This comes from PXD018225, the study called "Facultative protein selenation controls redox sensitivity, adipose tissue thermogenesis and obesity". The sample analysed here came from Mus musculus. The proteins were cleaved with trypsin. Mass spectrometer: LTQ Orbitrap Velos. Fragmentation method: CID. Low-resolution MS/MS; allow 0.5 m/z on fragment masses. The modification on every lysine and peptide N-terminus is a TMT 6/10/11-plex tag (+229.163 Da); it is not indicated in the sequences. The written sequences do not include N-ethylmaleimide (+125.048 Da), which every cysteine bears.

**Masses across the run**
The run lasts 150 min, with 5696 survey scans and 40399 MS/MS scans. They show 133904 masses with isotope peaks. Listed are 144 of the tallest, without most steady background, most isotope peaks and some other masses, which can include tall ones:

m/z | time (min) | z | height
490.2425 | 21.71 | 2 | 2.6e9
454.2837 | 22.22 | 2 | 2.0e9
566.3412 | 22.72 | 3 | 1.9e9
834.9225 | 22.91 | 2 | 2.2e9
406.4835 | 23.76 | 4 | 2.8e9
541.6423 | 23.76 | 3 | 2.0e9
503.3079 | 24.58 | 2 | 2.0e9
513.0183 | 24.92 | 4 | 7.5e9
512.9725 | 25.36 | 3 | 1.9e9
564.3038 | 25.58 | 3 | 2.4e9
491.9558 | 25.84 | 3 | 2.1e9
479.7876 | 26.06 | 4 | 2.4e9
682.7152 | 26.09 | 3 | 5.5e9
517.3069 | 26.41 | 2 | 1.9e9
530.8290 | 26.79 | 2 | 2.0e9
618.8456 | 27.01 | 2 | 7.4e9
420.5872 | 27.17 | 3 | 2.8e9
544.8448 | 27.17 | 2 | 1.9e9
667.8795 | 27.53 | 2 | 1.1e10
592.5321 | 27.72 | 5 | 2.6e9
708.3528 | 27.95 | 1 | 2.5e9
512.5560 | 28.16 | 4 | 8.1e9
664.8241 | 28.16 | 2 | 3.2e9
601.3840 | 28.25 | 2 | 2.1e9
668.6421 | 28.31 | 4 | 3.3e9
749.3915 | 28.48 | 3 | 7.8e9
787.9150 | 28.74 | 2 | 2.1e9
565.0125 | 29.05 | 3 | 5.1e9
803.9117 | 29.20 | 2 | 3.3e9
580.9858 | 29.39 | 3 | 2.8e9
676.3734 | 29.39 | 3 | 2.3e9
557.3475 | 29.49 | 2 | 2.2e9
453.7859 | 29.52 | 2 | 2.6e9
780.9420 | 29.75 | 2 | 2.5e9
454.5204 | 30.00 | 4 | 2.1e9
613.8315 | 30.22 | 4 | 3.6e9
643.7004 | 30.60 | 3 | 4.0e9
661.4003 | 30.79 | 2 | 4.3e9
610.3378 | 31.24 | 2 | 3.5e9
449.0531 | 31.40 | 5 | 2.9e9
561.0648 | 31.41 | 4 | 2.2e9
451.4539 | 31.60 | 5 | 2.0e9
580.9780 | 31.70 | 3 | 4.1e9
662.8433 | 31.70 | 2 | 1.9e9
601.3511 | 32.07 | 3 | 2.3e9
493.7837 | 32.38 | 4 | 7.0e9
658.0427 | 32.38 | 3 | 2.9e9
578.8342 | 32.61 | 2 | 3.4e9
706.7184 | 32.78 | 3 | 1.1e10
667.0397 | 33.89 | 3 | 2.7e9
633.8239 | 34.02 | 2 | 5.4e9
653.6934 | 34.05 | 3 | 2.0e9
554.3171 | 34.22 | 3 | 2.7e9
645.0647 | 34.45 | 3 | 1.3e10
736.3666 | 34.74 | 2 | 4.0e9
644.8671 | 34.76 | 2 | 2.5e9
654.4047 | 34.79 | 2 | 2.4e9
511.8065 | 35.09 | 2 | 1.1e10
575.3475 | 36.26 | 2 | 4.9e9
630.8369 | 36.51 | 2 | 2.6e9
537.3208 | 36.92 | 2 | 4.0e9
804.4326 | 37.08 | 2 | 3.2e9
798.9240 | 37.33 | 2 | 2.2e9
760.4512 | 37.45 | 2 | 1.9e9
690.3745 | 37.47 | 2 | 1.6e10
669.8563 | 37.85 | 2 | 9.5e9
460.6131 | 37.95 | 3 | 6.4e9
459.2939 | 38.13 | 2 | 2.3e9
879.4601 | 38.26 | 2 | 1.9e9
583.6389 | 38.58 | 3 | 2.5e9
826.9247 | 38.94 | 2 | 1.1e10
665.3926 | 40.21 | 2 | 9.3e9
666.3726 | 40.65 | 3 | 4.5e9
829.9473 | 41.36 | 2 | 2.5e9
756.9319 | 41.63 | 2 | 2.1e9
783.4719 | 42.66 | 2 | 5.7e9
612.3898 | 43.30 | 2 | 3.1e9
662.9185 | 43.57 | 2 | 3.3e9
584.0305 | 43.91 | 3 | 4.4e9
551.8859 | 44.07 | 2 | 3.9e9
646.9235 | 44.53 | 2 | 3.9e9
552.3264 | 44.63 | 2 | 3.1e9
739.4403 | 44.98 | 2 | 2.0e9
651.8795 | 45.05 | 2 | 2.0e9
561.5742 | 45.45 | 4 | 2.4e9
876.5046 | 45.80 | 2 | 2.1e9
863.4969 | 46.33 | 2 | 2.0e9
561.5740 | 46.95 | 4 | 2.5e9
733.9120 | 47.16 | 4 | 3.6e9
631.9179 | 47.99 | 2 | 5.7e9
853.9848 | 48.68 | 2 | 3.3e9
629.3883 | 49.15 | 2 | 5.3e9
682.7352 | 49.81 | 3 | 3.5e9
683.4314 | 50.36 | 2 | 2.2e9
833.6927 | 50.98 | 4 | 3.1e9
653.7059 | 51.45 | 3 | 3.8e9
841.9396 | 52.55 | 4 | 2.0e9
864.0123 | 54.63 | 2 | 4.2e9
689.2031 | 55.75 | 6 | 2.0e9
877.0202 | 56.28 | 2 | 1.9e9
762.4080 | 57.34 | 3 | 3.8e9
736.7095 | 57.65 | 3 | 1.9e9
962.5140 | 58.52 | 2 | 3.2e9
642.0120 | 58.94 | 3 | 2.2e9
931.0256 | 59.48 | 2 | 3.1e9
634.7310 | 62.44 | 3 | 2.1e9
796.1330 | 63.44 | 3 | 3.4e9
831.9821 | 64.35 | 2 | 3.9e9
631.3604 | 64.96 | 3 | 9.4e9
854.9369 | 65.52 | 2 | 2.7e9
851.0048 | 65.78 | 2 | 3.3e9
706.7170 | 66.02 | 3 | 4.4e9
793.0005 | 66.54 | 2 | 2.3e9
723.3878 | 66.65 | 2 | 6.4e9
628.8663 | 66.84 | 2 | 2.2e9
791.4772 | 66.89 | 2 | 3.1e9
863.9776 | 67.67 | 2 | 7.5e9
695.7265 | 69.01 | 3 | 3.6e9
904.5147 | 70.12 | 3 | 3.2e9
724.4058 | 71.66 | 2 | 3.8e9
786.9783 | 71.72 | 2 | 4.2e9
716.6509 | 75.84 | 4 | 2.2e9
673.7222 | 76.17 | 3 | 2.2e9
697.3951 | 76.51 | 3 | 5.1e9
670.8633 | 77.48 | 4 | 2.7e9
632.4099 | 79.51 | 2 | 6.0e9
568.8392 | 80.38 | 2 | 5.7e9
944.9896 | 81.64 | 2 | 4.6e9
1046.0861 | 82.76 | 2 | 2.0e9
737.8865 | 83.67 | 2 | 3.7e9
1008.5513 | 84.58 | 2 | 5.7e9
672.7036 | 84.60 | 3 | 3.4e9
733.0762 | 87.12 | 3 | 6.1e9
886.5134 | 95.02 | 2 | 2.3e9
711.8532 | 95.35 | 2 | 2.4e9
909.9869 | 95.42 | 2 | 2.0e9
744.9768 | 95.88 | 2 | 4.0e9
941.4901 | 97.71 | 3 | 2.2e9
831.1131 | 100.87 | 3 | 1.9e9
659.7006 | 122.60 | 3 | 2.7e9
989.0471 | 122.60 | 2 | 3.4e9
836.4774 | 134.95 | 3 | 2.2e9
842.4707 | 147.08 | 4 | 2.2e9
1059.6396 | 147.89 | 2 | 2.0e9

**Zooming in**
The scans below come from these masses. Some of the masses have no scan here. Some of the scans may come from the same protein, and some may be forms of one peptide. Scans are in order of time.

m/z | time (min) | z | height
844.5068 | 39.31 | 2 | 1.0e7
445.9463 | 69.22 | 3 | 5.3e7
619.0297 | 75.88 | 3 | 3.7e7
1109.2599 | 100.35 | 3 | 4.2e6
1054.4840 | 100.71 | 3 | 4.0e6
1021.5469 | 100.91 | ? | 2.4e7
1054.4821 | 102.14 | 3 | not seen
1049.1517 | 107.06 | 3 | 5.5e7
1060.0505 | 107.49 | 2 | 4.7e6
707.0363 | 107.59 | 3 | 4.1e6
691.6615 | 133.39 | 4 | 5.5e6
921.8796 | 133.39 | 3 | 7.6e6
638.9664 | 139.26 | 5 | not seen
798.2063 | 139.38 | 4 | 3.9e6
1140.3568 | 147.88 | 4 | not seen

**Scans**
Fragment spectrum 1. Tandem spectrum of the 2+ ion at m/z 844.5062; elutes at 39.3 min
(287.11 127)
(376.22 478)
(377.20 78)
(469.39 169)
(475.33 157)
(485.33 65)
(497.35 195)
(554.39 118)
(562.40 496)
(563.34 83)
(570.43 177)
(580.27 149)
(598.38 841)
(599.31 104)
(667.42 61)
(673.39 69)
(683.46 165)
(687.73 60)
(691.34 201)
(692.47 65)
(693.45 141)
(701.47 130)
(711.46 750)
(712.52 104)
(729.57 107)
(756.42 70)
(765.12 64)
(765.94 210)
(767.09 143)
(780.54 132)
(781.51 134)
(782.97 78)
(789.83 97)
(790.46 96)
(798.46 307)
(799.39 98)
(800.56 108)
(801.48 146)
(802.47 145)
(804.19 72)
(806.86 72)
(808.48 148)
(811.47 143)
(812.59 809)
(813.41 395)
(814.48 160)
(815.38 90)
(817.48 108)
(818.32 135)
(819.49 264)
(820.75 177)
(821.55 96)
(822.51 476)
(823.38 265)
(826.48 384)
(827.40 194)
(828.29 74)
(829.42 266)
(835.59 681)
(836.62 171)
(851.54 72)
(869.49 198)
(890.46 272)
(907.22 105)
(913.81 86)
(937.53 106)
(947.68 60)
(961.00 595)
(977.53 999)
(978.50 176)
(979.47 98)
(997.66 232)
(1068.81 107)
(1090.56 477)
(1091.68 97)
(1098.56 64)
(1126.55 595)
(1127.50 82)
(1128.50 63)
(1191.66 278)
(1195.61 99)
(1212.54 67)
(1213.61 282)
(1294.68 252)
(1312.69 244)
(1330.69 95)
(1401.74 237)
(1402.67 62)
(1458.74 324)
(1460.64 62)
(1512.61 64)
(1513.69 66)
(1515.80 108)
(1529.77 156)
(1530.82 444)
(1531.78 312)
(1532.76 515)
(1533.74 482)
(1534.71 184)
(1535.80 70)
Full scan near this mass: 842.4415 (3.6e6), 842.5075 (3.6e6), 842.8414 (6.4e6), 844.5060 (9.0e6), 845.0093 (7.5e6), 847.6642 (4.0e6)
Labelled peaks: 376.22 [y1] | 475.33 [y2] | 562.40 [y3] | 691.34 [y4] | 819.49 [y5] | 890.46 [y6] | 977.53 [y7] | 1090.56 [y8] | 1191.66 [y9] | 1401.74 [y11] | 701.47 [y11²⁺] | 287.11 [b1] | 497.35 [b3] | 598.38 [b4] | 711.46 [b5] | 798.46 [b6] | 869.49 [b7] | 997.66 [b8] | 1126.55 [b9] | 1213.61 [b10] | 1312.69 [b11] | 673.39 [y4-H2O] | 801.48 [y5-H2O] | 580.27 [b4-H2O] | 693.45 [b5-H2O] | 780.54 [b6-H2O] | 851.54 [b7-H2O] | 1195.61 [b10-H2O] | 1294.68 [b11-H2O] | 469.39 [a3] | 570.43 [a4] | 683.46 [a5] | 1098.56 [a9] | 835.59 [parent-H2O²⁺] | 377.20 [y1 iso1] | 563.34 [y3 iso1] | 599.31 [b4 iso1] | 692.47 [y4 iso1] | 712.52 [b5 iso1] | 799.39 [b6 iso1] | 978.50 [y7 iso1] | 1091.68 [y8 iso1] | 1127.50 [b9 iso1] | 1402.67 [y11 iso1]
Proposed sequence: GPLTISAQESVK
Estimated confidence: high, 99%

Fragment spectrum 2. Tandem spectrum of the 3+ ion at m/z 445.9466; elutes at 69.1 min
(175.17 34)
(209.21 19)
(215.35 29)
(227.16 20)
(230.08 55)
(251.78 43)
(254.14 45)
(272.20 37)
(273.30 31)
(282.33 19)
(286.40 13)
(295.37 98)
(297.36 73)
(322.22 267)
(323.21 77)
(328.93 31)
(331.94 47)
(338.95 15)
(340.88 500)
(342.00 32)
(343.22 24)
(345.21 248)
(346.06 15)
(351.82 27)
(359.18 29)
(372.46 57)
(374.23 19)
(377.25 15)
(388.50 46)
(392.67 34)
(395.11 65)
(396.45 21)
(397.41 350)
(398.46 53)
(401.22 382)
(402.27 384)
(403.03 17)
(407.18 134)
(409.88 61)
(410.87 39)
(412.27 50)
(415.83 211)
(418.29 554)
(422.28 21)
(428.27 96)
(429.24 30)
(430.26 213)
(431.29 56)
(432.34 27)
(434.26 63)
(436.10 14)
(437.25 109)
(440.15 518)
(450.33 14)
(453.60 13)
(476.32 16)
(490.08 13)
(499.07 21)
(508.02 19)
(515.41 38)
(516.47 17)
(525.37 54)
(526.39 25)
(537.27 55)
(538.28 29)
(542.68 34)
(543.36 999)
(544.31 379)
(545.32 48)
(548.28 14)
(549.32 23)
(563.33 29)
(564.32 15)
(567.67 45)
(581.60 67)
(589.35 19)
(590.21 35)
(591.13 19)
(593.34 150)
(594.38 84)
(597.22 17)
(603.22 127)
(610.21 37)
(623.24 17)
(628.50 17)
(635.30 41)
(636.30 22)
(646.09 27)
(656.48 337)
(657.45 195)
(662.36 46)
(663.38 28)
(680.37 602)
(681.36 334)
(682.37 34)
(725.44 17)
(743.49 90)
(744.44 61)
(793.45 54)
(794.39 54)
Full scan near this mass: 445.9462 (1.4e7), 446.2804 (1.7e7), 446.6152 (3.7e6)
Labelled peaks: 175.17 [y1] | 395.11 [y3] | 593.34 [y5] | 793.45 [y7] | 397.41 [y7²⁺] | 430.26 [b2] | 543.36 [b3] | 743.49 [b5] | 402.27 [a2] | 515.41 [a3] | 440.15 [parent-H2O³⁺] | 431.29 [b2 iso1] | 544.31 [b3 iso1]
Proposed sequence: SIIVTVVYGR
Estimated confidence: low, 40%
Also possible: other - low, 60%

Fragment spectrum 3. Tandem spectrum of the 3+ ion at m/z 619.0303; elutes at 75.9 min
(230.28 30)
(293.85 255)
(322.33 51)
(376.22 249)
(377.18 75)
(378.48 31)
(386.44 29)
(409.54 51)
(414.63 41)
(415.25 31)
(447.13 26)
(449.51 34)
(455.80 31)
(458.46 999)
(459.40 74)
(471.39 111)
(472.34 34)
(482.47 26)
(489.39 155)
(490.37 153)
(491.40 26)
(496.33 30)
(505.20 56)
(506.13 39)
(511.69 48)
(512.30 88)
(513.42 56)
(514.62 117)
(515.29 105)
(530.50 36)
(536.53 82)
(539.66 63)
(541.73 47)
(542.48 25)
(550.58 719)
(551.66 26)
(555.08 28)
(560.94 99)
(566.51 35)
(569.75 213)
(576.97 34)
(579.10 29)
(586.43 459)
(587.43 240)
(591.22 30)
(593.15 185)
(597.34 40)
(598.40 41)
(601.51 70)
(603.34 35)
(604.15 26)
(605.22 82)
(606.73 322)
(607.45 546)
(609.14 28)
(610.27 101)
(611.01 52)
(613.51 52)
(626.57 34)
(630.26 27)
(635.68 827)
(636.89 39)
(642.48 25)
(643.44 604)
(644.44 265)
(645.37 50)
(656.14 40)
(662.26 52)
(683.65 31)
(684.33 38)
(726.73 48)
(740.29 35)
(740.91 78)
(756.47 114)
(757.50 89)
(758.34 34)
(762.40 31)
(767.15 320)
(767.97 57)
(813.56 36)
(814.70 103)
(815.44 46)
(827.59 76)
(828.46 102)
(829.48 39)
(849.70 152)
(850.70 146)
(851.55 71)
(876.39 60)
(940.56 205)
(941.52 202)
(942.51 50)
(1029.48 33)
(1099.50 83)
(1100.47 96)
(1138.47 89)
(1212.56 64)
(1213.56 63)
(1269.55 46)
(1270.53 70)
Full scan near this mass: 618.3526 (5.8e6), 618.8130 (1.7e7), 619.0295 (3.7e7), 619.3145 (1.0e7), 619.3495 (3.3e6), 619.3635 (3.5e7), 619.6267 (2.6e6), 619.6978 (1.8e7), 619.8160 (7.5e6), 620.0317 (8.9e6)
Labelled peaks: 376.22 [y1] | 489.39 [y2] | 586.43 [y3] | 293.85 [y3²⁺] | 643.44 [y4] | 756.47 [y5] | 827.59 [y6] | 940.56 [y7] | 458.46 [b4²⁺] | 514.62 [b5²⁺] | 1099.50 [b6] | 550.58 [b6²⁺] | 1212.56 [b7] | 606.73 [b7²⁺] | 1269.55 [b8] | 635.68 [b8²⁺] | 377.18 [y1 iso1] | 644.44 [y4 iso1]
Proposed sequence: RCWDIALGPLK
Estimated confidence: high, 99%

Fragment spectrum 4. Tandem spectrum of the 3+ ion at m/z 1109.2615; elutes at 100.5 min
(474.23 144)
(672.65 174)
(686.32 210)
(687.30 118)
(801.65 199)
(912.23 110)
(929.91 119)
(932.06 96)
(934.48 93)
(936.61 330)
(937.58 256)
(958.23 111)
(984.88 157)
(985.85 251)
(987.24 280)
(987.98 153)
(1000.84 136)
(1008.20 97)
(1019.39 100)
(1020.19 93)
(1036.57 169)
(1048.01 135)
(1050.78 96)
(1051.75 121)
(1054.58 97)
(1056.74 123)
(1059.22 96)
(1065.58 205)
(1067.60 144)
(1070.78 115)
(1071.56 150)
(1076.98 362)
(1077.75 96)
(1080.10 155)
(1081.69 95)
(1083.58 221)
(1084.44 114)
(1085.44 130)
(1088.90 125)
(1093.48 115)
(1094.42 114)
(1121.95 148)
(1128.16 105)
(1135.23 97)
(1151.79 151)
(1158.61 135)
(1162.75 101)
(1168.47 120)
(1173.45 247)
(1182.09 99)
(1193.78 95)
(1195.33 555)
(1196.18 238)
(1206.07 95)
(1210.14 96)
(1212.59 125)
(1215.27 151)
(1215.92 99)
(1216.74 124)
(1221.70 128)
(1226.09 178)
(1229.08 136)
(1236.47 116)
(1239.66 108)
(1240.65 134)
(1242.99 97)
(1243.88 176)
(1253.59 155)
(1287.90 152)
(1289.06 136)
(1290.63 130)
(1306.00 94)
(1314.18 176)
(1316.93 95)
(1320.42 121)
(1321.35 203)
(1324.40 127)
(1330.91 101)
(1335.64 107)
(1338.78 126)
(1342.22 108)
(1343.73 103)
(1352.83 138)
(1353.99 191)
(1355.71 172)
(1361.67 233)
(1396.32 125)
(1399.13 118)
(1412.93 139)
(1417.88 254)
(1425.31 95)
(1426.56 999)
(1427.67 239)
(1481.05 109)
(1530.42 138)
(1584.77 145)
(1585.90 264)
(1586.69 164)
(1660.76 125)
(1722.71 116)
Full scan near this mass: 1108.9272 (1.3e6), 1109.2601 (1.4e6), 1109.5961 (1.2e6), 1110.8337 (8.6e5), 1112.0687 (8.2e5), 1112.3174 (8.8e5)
Labelled peaks: 936.61 [y6] | 1083.58 [y7] | 1253.59 [y9] | 1352.83 [y10] | 1320.42 [y19²⁺] | 1426.56 [y21²⁺] | 474.23 [b2] | 686.32 [b4] | 801.65 [b9²⁺] | 987.24 [b13²⁺] | 1036.57 [b14²⁺] | 1195.33 [b17²⁺] | 1243.88 [b18²⁺] | 1584.77 [b9-NH3] | 687.30 [b4 iso1] | 1084.44 [y7 iso1]
Proposed sequence: EDPDWWKGEVSGQVGLFPSNYVK isolated at M+1
Estimated confidence: high, 99%

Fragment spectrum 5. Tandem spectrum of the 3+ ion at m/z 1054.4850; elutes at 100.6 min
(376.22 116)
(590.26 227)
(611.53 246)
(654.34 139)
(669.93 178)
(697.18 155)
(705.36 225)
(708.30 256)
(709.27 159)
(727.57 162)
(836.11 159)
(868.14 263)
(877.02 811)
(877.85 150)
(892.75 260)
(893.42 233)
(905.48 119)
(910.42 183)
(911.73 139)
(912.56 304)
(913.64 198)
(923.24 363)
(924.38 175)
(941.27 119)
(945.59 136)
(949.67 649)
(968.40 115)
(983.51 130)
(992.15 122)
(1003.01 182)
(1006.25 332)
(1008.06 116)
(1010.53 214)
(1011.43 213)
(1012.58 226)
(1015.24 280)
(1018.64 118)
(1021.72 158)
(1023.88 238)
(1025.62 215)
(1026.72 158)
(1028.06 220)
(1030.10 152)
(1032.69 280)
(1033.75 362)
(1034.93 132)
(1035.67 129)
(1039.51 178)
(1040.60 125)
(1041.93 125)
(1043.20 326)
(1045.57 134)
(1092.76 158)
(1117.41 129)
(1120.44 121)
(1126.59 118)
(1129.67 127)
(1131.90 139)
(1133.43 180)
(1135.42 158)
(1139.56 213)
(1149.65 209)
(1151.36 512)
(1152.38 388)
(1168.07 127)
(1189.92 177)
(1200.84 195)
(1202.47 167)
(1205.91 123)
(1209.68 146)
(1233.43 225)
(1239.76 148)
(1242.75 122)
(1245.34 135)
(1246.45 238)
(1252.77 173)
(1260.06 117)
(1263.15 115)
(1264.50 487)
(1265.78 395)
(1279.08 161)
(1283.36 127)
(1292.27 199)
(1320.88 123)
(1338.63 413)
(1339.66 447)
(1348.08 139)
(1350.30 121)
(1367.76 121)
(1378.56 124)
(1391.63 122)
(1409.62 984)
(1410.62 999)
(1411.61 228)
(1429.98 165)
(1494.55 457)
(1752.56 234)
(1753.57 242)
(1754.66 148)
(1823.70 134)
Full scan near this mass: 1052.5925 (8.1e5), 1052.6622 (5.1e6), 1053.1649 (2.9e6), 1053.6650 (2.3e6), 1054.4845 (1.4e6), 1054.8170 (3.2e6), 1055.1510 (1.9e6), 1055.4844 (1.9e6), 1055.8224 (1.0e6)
Labelled peaks: 708.30 [y5] | 923.24 [y7] | 1151.36 [y8] | 1264.50 [y9] | 877.02 [y13²⁺] | 1823.70 [y14] | 912.56 [y14²⁺] | 1126.59 [y17²⁺] | 654.34 [b3] | 910.42 [b6] | 1338.63 [b9] | 1409.62 [b10] | 949.67 [b14²⁺] | 1006.25 [b15²⁺] | 1120.44 [b16²⁺] | 1292.27 [b19²⁺] | 1494.55 [b22²⁺] | 1133.43 [y8-H2O] | 1246.45 [y9-H2O] | 1391.63 [b10-H2O] | 983.51 [a7] | 924.38 [y7 iso1] | 1152.38 [y8 iso1] | 1410.62 [b10 iso1]
Proposed sequence: YFNAGQTCVAPDYILCSQEM[+15.9949]QER
Estimated confidence: high, 99%

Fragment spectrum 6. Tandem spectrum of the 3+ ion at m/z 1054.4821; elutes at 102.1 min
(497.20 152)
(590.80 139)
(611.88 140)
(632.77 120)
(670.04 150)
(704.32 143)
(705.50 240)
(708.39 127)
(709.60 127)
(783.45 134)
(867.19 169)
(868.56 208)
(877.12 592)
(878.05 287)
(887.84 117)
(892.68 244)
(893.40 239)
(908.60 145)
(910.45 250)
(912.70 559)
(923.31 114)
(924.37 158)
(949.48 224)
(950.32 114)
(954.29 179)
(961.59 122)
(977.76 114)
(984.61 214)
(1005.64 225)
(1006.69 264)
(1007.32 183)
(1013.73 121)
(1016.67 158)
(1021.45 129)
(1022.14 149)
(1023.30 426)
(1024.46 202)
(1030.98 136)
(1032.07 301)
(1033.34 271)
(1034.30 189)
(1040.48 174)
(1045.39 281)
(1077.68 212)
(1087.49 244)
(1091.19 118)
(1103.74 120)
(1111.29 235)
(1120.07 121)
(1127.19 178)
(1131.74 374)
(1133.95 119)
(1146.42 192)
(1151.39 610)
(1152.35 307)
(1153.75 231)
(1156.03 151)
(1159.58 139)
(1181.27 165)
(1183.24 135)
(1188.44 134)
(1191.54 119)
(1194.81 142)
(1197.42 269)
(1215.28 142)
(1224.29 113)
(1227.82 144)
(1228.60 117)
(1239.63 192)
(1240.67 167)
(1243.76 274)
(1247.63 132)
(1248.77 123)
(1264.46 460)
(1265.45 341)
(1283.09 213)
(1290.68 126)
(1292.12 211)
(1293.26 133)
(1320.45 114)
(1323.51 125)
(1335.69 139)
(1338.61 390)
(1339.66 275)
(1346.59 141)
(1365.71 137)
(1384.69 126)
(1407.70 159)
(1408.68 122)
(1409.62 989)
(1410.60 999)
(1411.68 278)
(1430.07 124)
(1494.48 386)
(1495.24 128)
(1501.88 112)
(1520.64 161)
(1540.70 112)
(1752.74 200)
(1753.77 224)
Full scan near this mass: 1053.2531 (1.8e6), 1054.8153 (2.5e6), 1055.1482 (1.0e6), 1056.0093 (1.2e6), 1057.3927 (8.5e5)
The same precursor as scan 5, but 2 min later. The peaks in common include scan 5's b16²⁺, b19²⁺, b22²⁺, y7, y8, y9, y13²⁺ and y14²⁺.
Labelled peaks: 923.31 [y7] | 1151.39 [y8] | 1264.46 [y9] | 632.77 [y9²⁺] | 1540.70 [y11] | 1752.74 [y13] | 877.12 [y13²⁺] | 912.70 [y14²⁺] | 910.45 [b6] | 1338.61 [b9] | 1409.62 [b10] | 949.48 [b14²⁺] | 1120.07 [b16²⁺] | 1227.82 [b18²⁺] | 1292.12 [b19²⁺] | 1365.71 [b20²⁺] | 1430.07 [b21²⁺] | 1494.48 [b22²⁺] | 708.39 [y5 or b4-NH3] | 893.40 [b6-NH3 or b13²⁺] | 1152.35 [y8 iso1] | 1265.45 [y9 iso1] | 1339.66 [b9 iso1] | 1410.60 [b10 iso1] | 1753.77 [y13 iso1]
Proposed sequence: YFNAGQTCVAPDYILCSQEM[+15.9949]QER
Estimated confidence: fairly high, 90%

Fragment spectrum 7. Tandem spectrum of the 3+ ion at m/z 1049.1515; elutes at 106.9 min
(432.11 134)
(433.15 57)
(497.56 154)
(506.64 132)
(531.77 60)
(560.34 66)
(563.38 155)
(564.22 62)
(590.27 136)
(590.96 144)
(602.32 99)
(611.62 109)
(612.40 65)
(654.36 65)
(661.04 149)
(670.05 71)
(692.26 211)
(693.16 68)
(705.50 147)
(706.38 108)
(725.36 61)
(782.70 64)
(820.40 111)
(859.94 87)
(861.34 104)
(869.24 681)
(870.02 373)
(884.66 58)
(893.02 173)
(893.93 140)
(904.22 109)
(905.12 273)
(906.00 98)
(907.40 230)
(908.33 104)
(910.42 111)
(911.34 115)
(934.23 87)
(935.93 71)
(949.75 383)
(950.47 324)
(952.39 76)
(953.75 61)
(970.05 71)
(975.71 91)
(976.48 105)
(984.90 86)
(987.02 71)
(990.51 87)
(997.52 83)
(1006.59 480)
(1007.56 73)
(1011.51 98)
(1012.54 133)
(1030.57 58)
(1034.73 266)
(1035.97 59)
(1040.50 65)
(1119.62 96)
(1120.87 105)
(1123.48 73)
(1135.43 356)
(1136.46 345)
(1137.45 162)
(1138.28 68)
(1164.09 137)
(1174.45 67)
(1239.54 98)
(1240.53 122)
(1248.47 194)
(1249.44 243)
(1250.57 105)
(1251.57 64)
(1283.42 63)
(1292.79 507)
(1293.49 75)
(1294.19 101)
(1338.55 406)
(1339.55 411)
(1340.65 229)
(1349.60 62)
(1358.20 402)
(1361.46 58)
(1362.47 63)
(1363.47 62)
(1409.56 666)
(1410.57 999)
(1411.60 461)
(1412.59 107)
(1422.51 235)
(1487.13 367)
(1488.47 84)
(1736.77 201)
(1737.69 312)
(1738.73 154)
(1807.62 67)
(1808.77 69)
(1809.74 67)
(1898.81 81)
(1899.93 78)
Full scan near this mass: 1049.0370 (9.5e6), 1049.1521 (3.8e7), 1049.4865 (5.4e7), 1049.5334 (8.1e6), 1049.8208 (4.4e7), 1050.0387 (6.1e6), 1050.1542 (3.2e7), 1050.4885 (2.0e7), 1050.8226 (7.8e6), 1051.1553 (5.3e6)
Relative to scan 6, the neutral mass is about 15.99 Da lighter. Recurring here: that scan's b6, b9, b10 and b14²⁺. Moved by the same mass, divided by the ion's charge: that scan's y7 to 907.40, y8 to 1135.43, y9 to 1248.47, y13 to 1736.77, y13²⁺ to 869.24.
Labelled peaks: 432.11 [y3] | 692.26 [y5] | 907.40 [y7] | 1135.43 [y8] | 1248.47 [y9] | 1361.46 [y10] | 1736.77 [y13] | 869.24 [y13²⁺] | 1807.62 [y14] | 904.22 [y14²⁺] | 953.75 [y15²⁺] | 654.36 [b3] | 725.36 [b4] | 910.42 [b6] | 1011.51 [b7] | 1239.54 [b8] | 1338.55 [b9] | 1409.56 [b10] | 705.50 [b10²⁺] | 893.02 [b13²⁺] | 949.75 [b14²⁺] | 859.94 [y13-H2O²⁺] | 820.40 [y6 or y12²⁺] | 693.16 [y5 iso1] | 908.33 [y7 iso1] | 1339.55 [b9 iso1] | 1808.77 [y14 iso1]
Proposed sequence: YFNAGQTCVAPDYILCSQEMQER
Estimated confidence: high, 99%

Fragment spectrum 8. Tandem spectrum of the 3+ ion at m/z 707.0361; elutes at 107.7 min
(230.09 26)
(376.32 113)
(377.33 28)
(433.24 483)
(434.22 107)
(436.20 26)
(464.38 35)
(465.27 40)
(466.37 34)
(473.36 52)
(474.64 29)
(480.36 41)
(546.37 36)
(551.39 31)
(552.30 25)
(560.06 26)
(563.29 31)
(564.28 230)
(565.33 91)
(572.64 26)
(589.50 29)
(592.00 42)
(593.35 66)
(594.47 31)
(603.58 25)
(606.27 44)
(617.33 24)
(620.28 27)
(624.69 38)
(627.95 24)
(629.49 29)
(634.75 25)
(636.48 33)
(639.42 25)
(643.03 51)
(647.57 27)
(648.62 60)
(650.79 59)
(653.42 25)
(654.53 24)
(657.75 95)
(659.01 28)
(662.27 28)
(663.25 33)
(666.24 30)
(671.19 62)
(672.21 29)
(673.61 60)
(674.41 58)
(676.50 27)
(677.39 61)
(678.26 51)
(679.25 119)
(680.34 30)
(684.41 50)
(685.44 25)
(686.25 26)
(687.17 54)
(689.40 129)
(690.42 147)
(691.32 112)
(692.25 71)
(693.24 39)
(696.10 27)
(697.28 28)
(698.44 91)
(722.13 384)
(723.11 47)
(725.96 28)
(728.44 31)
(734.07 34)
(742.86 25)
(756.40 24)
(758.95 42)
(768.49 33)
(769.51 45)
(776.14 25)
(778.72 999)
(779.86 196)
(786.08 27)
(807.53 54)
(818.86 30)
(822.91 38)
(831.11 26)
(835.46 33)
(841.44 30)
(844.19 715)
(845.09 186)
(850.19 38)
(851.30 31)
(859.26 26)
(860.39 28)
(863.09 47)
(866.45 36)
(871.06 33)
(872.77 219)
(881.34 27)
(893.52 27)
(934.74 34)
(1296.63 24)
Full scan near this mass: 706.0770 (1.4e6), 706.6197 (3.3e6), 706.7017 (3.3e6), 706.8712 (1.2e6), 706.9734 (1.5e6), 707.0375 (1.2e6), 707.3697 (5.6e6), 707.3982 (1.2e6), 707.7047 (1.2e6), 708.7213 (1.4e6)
Labelled peaks: 376.32 [y1] | 433.24 [y2] | 564.28 [y3] | 677.39 [y4] | 690.42 [b4] | 722.13 [b10²⁺] | 778.72 [b11²⁺] | 844.19 [b12²⁺] | 872.77 [b13²⁺] | 657.75 [y9-H2O²⁺] | 377.33 [y1 iso1] | 434.22 [y2 iso1] | 565.33 [y3 iso1]
Proposed sequence: LDMTPYTEDFLMGK
Estimated confidence: fairly high, 90%

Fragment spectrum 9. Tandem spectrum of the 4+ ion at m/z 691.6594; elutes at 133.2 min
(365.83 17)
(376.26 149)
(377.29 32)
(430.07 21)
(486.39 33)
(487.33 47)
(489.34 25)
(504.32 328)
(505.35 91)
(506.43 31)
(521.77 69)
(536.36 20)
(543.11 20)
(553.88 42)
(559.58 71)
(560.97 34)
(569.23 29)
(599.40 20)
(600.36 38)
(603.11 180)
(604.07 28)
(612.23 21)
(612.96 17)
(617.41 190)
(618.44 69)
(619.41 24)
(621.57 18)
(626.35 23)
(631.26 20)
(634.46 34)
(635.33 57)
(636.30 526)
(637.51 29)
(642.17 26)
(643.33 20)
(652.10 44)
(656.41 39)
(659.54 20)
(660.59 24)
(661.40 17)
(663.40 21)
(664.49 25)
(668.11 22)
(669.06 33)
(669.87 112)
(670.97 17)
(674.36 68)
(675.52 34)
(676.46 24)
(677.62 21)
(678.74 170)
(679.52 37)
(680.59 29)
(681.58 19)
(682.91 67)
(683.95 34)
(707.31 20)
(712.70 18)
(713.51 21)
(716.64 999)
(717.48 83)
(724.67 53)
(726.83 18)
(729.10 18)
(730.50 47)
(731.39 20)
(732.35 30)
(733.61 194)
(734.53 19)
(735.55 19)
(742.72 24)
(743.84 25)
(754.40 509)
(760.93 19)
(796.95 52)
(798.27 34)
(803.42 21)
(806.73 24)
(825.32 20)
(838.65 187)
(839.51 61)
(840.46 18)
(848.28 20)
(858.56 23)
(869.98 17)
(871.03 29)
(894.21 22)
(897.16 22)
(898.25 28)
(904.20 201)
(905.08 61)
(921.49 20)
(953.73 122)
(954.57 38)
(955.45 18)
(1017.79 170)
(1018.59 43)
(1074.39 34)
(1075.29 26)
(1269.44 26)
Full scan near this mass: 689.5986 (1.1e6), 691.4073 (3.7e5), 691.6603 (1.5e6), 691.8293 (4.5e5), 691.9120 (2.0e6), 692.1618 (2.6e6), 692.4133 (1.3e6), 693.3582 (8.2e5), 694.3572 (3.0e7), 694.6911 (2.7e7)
Labelled peaks: 376.26 [y1] | 504.32 [y2] | 617.41 [y3] | 730.50 [y4] | 858.56 [y5] | 733.61 [b9²⁺] | 838.65 [b11²⁺] | 904.20 [b12²⁺] | 953.73 [b13²⁺] | 1017.79 [b14²⁺] | 377.29 [y1 iso1] | 505.35 [y2 iso1] | 618.44 [y3 iso1]
Proposed sequence: DGKEFAPVYPIMVQLLQK
Estimated confidence: high, 99%

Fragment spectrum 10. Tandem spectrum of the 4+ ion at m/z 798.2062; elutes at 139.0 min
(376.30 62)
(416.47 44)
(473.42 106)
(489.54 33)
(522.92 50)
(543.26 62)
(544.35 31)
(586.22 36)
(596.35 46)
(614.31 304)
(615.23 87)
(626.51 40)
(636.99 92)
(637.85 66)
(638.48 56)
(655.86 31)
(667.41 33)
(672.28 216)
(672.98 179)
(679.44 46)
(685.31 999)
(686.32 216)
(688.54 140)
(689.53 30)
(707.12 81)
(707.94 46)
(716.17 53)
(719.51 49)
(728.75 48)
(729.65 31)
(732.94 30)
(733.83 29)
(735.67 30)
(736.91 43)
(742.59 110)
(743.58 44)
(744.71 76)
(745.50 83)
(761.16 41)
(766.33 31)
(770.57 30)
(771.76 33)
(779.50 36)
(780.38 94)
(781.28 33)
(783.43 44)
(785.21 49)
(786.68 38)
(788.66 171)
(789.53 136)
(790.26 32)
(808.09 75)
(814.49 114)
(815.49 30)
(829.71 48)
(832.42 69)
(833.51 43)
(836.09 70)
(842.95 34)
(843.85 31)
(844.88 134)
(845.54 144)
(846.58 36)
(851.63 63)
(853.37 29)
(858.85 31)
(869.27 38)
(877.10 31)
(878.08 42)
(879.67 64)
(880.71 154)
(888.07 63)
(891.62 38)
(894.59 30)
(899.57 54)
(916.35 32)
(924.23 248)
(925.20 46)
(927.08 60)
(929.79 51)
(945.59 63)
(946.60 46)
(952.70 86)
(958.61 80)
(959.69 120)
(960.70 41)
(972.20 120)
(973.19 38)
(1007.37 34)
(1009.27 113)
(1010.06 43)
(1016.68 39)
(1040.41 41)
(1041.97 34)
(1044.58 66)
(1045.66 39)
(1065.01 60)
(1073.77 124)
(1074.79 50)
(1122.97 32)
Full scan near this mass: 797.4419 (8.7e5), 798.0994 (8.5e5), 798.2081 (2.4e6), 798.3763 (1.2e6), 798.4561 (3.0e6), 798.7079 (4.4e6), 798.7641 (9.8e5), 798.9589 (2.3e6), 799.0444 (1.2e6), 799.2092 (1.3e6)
Labelled peaks: 688.54 [y10²⁺] | 788.66 [y12²⁺] | 844.88 [y13²⁺] | 880.71 [y14²⁺] | 924.23 [y15²⁺] | 959.69 [y16²⁺] | 1073.77 [y18²⁺] | 719.51 [b5] | 832.42 [b6] | 945.59 [b7] | 1044.58 [b8] | 636.99 [b10²⁺] | 958.61 [b17²⁺] | 742.59 [b13-H2O²⁺] | 473.42 [b3-H2O or b7²⁺] | 814.49 [b6-H2O or y5-NH3] | 833.51 [b6 iso1] | 1045.66 [b8 iso1]
Proposed sequence: FGGIDILVNNASAISLTNTLDTPTKR
Estimated confidence: high, 99%

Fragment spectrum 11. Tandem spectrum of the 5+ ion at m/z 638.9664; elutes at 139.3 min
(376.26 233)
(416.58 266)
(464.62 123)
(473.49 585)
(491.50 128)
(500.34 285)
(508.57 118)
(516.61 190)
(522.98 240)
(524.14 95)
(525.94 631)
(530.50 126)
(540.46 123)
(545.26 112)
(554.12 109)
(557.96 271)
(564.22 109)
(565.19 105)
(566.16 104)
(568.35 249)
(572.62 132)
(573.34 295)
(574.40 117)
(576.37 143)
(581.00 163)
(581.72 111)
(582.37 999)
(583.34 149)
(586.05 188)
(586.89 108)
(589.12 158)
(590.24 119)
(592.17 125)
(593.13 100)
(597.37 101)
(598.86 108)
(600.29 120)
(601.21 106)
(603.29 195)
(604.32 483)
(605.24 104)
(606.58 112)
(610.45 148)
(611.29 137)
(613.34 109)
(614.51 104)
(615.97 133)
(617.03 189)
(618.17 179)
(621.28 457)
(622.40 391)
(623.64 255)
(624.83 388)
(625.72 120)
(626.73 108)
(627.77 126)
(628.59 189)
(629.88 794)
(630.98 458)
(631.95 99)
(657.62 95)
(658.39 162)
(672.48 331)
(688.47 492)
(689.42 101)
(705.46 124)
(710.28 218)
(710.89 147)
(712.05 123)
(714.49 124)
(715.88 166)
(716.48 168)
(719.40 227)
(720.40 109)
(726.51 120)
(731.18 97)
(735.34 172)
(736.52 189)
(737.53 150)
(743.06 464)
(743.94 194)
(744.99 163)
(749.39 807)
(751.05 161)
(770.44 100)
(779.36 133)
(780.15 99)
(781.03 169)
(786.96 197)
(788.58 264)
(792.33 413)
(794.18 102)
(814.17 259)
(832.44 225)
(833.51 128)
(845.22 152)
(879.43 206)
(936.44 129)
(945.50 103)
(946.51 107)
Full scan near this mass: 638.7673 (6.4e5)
Labelled peaks: 946.51 [y6] | 688.47 [y10²⁺] | 845.22 [y13²⁺] | 749.39 [y19³⁺] | 604.32 [b4] | 719.40 [b5] | 832.44 [b6] | 945.50 [b7] | 605.24 [b4 iso1] | 720.40 [b5 iso1] | 833.51 [b6 iso1]
Proposed sequence: FGGIDILVNNASAISLTNTLDTPTKR isolated at M+1
Estimated confidence: high, 98%

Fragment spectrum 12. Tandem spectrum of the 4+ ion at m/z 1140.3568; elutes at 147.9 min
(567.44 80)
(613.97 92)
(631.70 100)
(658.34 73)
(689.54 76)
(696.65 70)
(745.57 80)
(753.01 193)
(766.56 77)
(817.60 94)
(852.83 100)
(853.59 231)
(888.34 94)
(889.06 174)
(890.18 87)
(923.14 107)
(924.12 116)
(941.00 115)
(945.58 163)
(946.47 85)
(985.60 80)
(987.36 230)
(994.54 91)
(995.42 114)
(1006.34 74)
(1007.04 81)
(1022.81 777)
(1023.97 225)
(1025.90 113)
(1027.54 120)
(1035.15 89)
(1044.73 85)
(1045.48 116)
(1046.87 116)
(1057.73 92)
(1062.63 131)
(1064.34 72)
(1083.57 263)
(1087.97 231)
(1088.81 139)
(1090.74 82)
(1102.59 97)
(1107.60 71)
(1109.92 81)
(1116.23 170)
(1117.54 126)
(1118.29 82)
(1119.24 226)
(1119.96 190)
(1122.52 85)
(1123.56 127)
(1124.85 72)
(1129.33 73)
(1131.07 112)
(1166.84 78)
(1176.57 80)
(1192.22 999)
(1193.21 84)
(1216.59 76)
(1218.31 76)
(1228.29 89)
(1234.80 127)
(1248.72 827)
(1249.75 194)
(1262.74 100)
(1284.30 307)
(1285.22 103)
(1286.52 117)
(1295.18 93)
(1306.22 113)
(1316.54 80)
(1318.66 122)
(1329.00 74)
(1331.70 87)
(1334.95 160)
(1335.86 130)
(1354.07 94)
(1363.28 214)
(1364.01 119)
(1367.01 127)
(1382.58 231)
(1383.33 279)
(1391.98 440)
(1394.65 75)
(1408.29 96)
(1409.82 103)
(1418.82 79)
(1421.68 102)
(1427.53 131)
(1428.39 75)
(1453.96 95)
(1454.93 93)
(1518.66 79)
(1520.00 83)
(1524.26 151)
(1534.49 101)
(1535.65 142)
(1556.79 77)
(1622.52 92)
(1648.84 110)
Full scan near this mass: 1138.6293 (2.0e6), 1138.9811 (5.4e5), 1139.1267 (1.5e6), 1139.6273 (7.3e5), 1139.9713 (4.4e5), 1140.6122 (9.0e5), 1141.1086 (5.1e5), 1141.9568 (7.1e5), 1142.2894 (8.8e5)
Labelled peaks: 1117.54 [y8] | 1192.22 [y18²⁺] | 1248.72 [y19²⁺] | 1284.30 [y20²⁺] | 1334.95 [y21²⁺] | 1363.28 [y22²⁺] | 1391.98 [y23²⁺] | 1427.53 [y24²⁺] | 1062.63 [b8] | 1262.74 [b10] | 658.34 [y4-NH3] | 1022.81 [b19-H2O²⁺] | 745.57 [y11²⁺ or y5-NH3]
Proposed sequence: LLGTIYTAAEEIEAAGGTALPCVVDVRDEQQINSAVEK isolated at M+1
Estimated confidence: fairly high, 90%

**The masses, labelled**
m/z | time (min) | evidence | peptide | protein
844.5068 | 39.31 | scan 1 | GPLTISAQESVK | Itsn1
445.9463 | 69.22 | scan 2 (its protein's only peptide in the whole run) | SIIVTVVYGR (only a guess) | Lcorl, if the peptide is right (rests on one peptide)
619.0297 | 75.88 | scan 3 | RCWDIALGPLK | Emc4
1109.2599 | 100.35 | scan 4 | EDPDWWKGEVSGQVGLFPSNYVK isolated at M+1 | Itsn1
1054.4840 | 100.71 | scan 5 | YFNAGQTCVAPDYILCSQEM[+15.9949]QER | Aldh3b2 (or a close relative)
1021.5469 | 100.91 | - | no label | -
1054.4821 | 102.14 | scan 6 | YFNAGQTCVAPDYILCSQEM[+15.9949]QER | Aldh3b2 (or a close relative)
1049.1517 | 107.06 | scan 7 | YFNAGQTCVAPDYILCSQEMQER | Aldh3b2 (or a close relative)
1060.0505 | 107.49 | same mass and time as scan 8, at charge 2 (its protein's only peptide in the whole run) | LDMTPYTEDFLMGK | Usp34 (rests on one peptide)
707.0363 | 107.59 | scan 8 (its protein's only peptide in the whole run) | LDMTPYTEDFLMGK | Usp34 (rests on one peptide)
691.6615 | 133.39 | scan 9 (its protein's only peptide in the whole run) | DGKEFAPVYPIMVQLLQK | Cog5 (rests on one peptide)
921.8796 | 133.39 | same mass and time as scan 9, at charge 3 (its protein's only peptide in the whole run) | DGKEFAPVYPIMVQLLQK | Cog5 (rests on one peptide)
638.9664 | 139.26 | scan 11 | FGGIDILVNNASAISLTNTLDTPTKR isolated at M+1 | Hsdl2
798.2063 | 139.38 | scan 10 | FGGIDILVNNASAISLTNTLDTPTKR | Hsdl2
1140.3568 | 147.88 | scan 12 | LLGTIYTAAEEIEAAGGTALPCVVDVRDEQQINSAVEK isolated at M+1 | Hsdl2

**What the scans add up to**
- Scans 1 and 4: 2 peptides of Intersectin-1 (Itsn1, Q9Z0R4). These scans cover residues 728-739 and 1181-1203 of its 1714 residues.
- Scans 10, 11 and 12: 2 peptides of Hydroxysteroid dehydrogenase-like protein 2 (Hsdl2, Q2TPA8). These scans cover residues 50-87 and 92-117 of its 490 residues.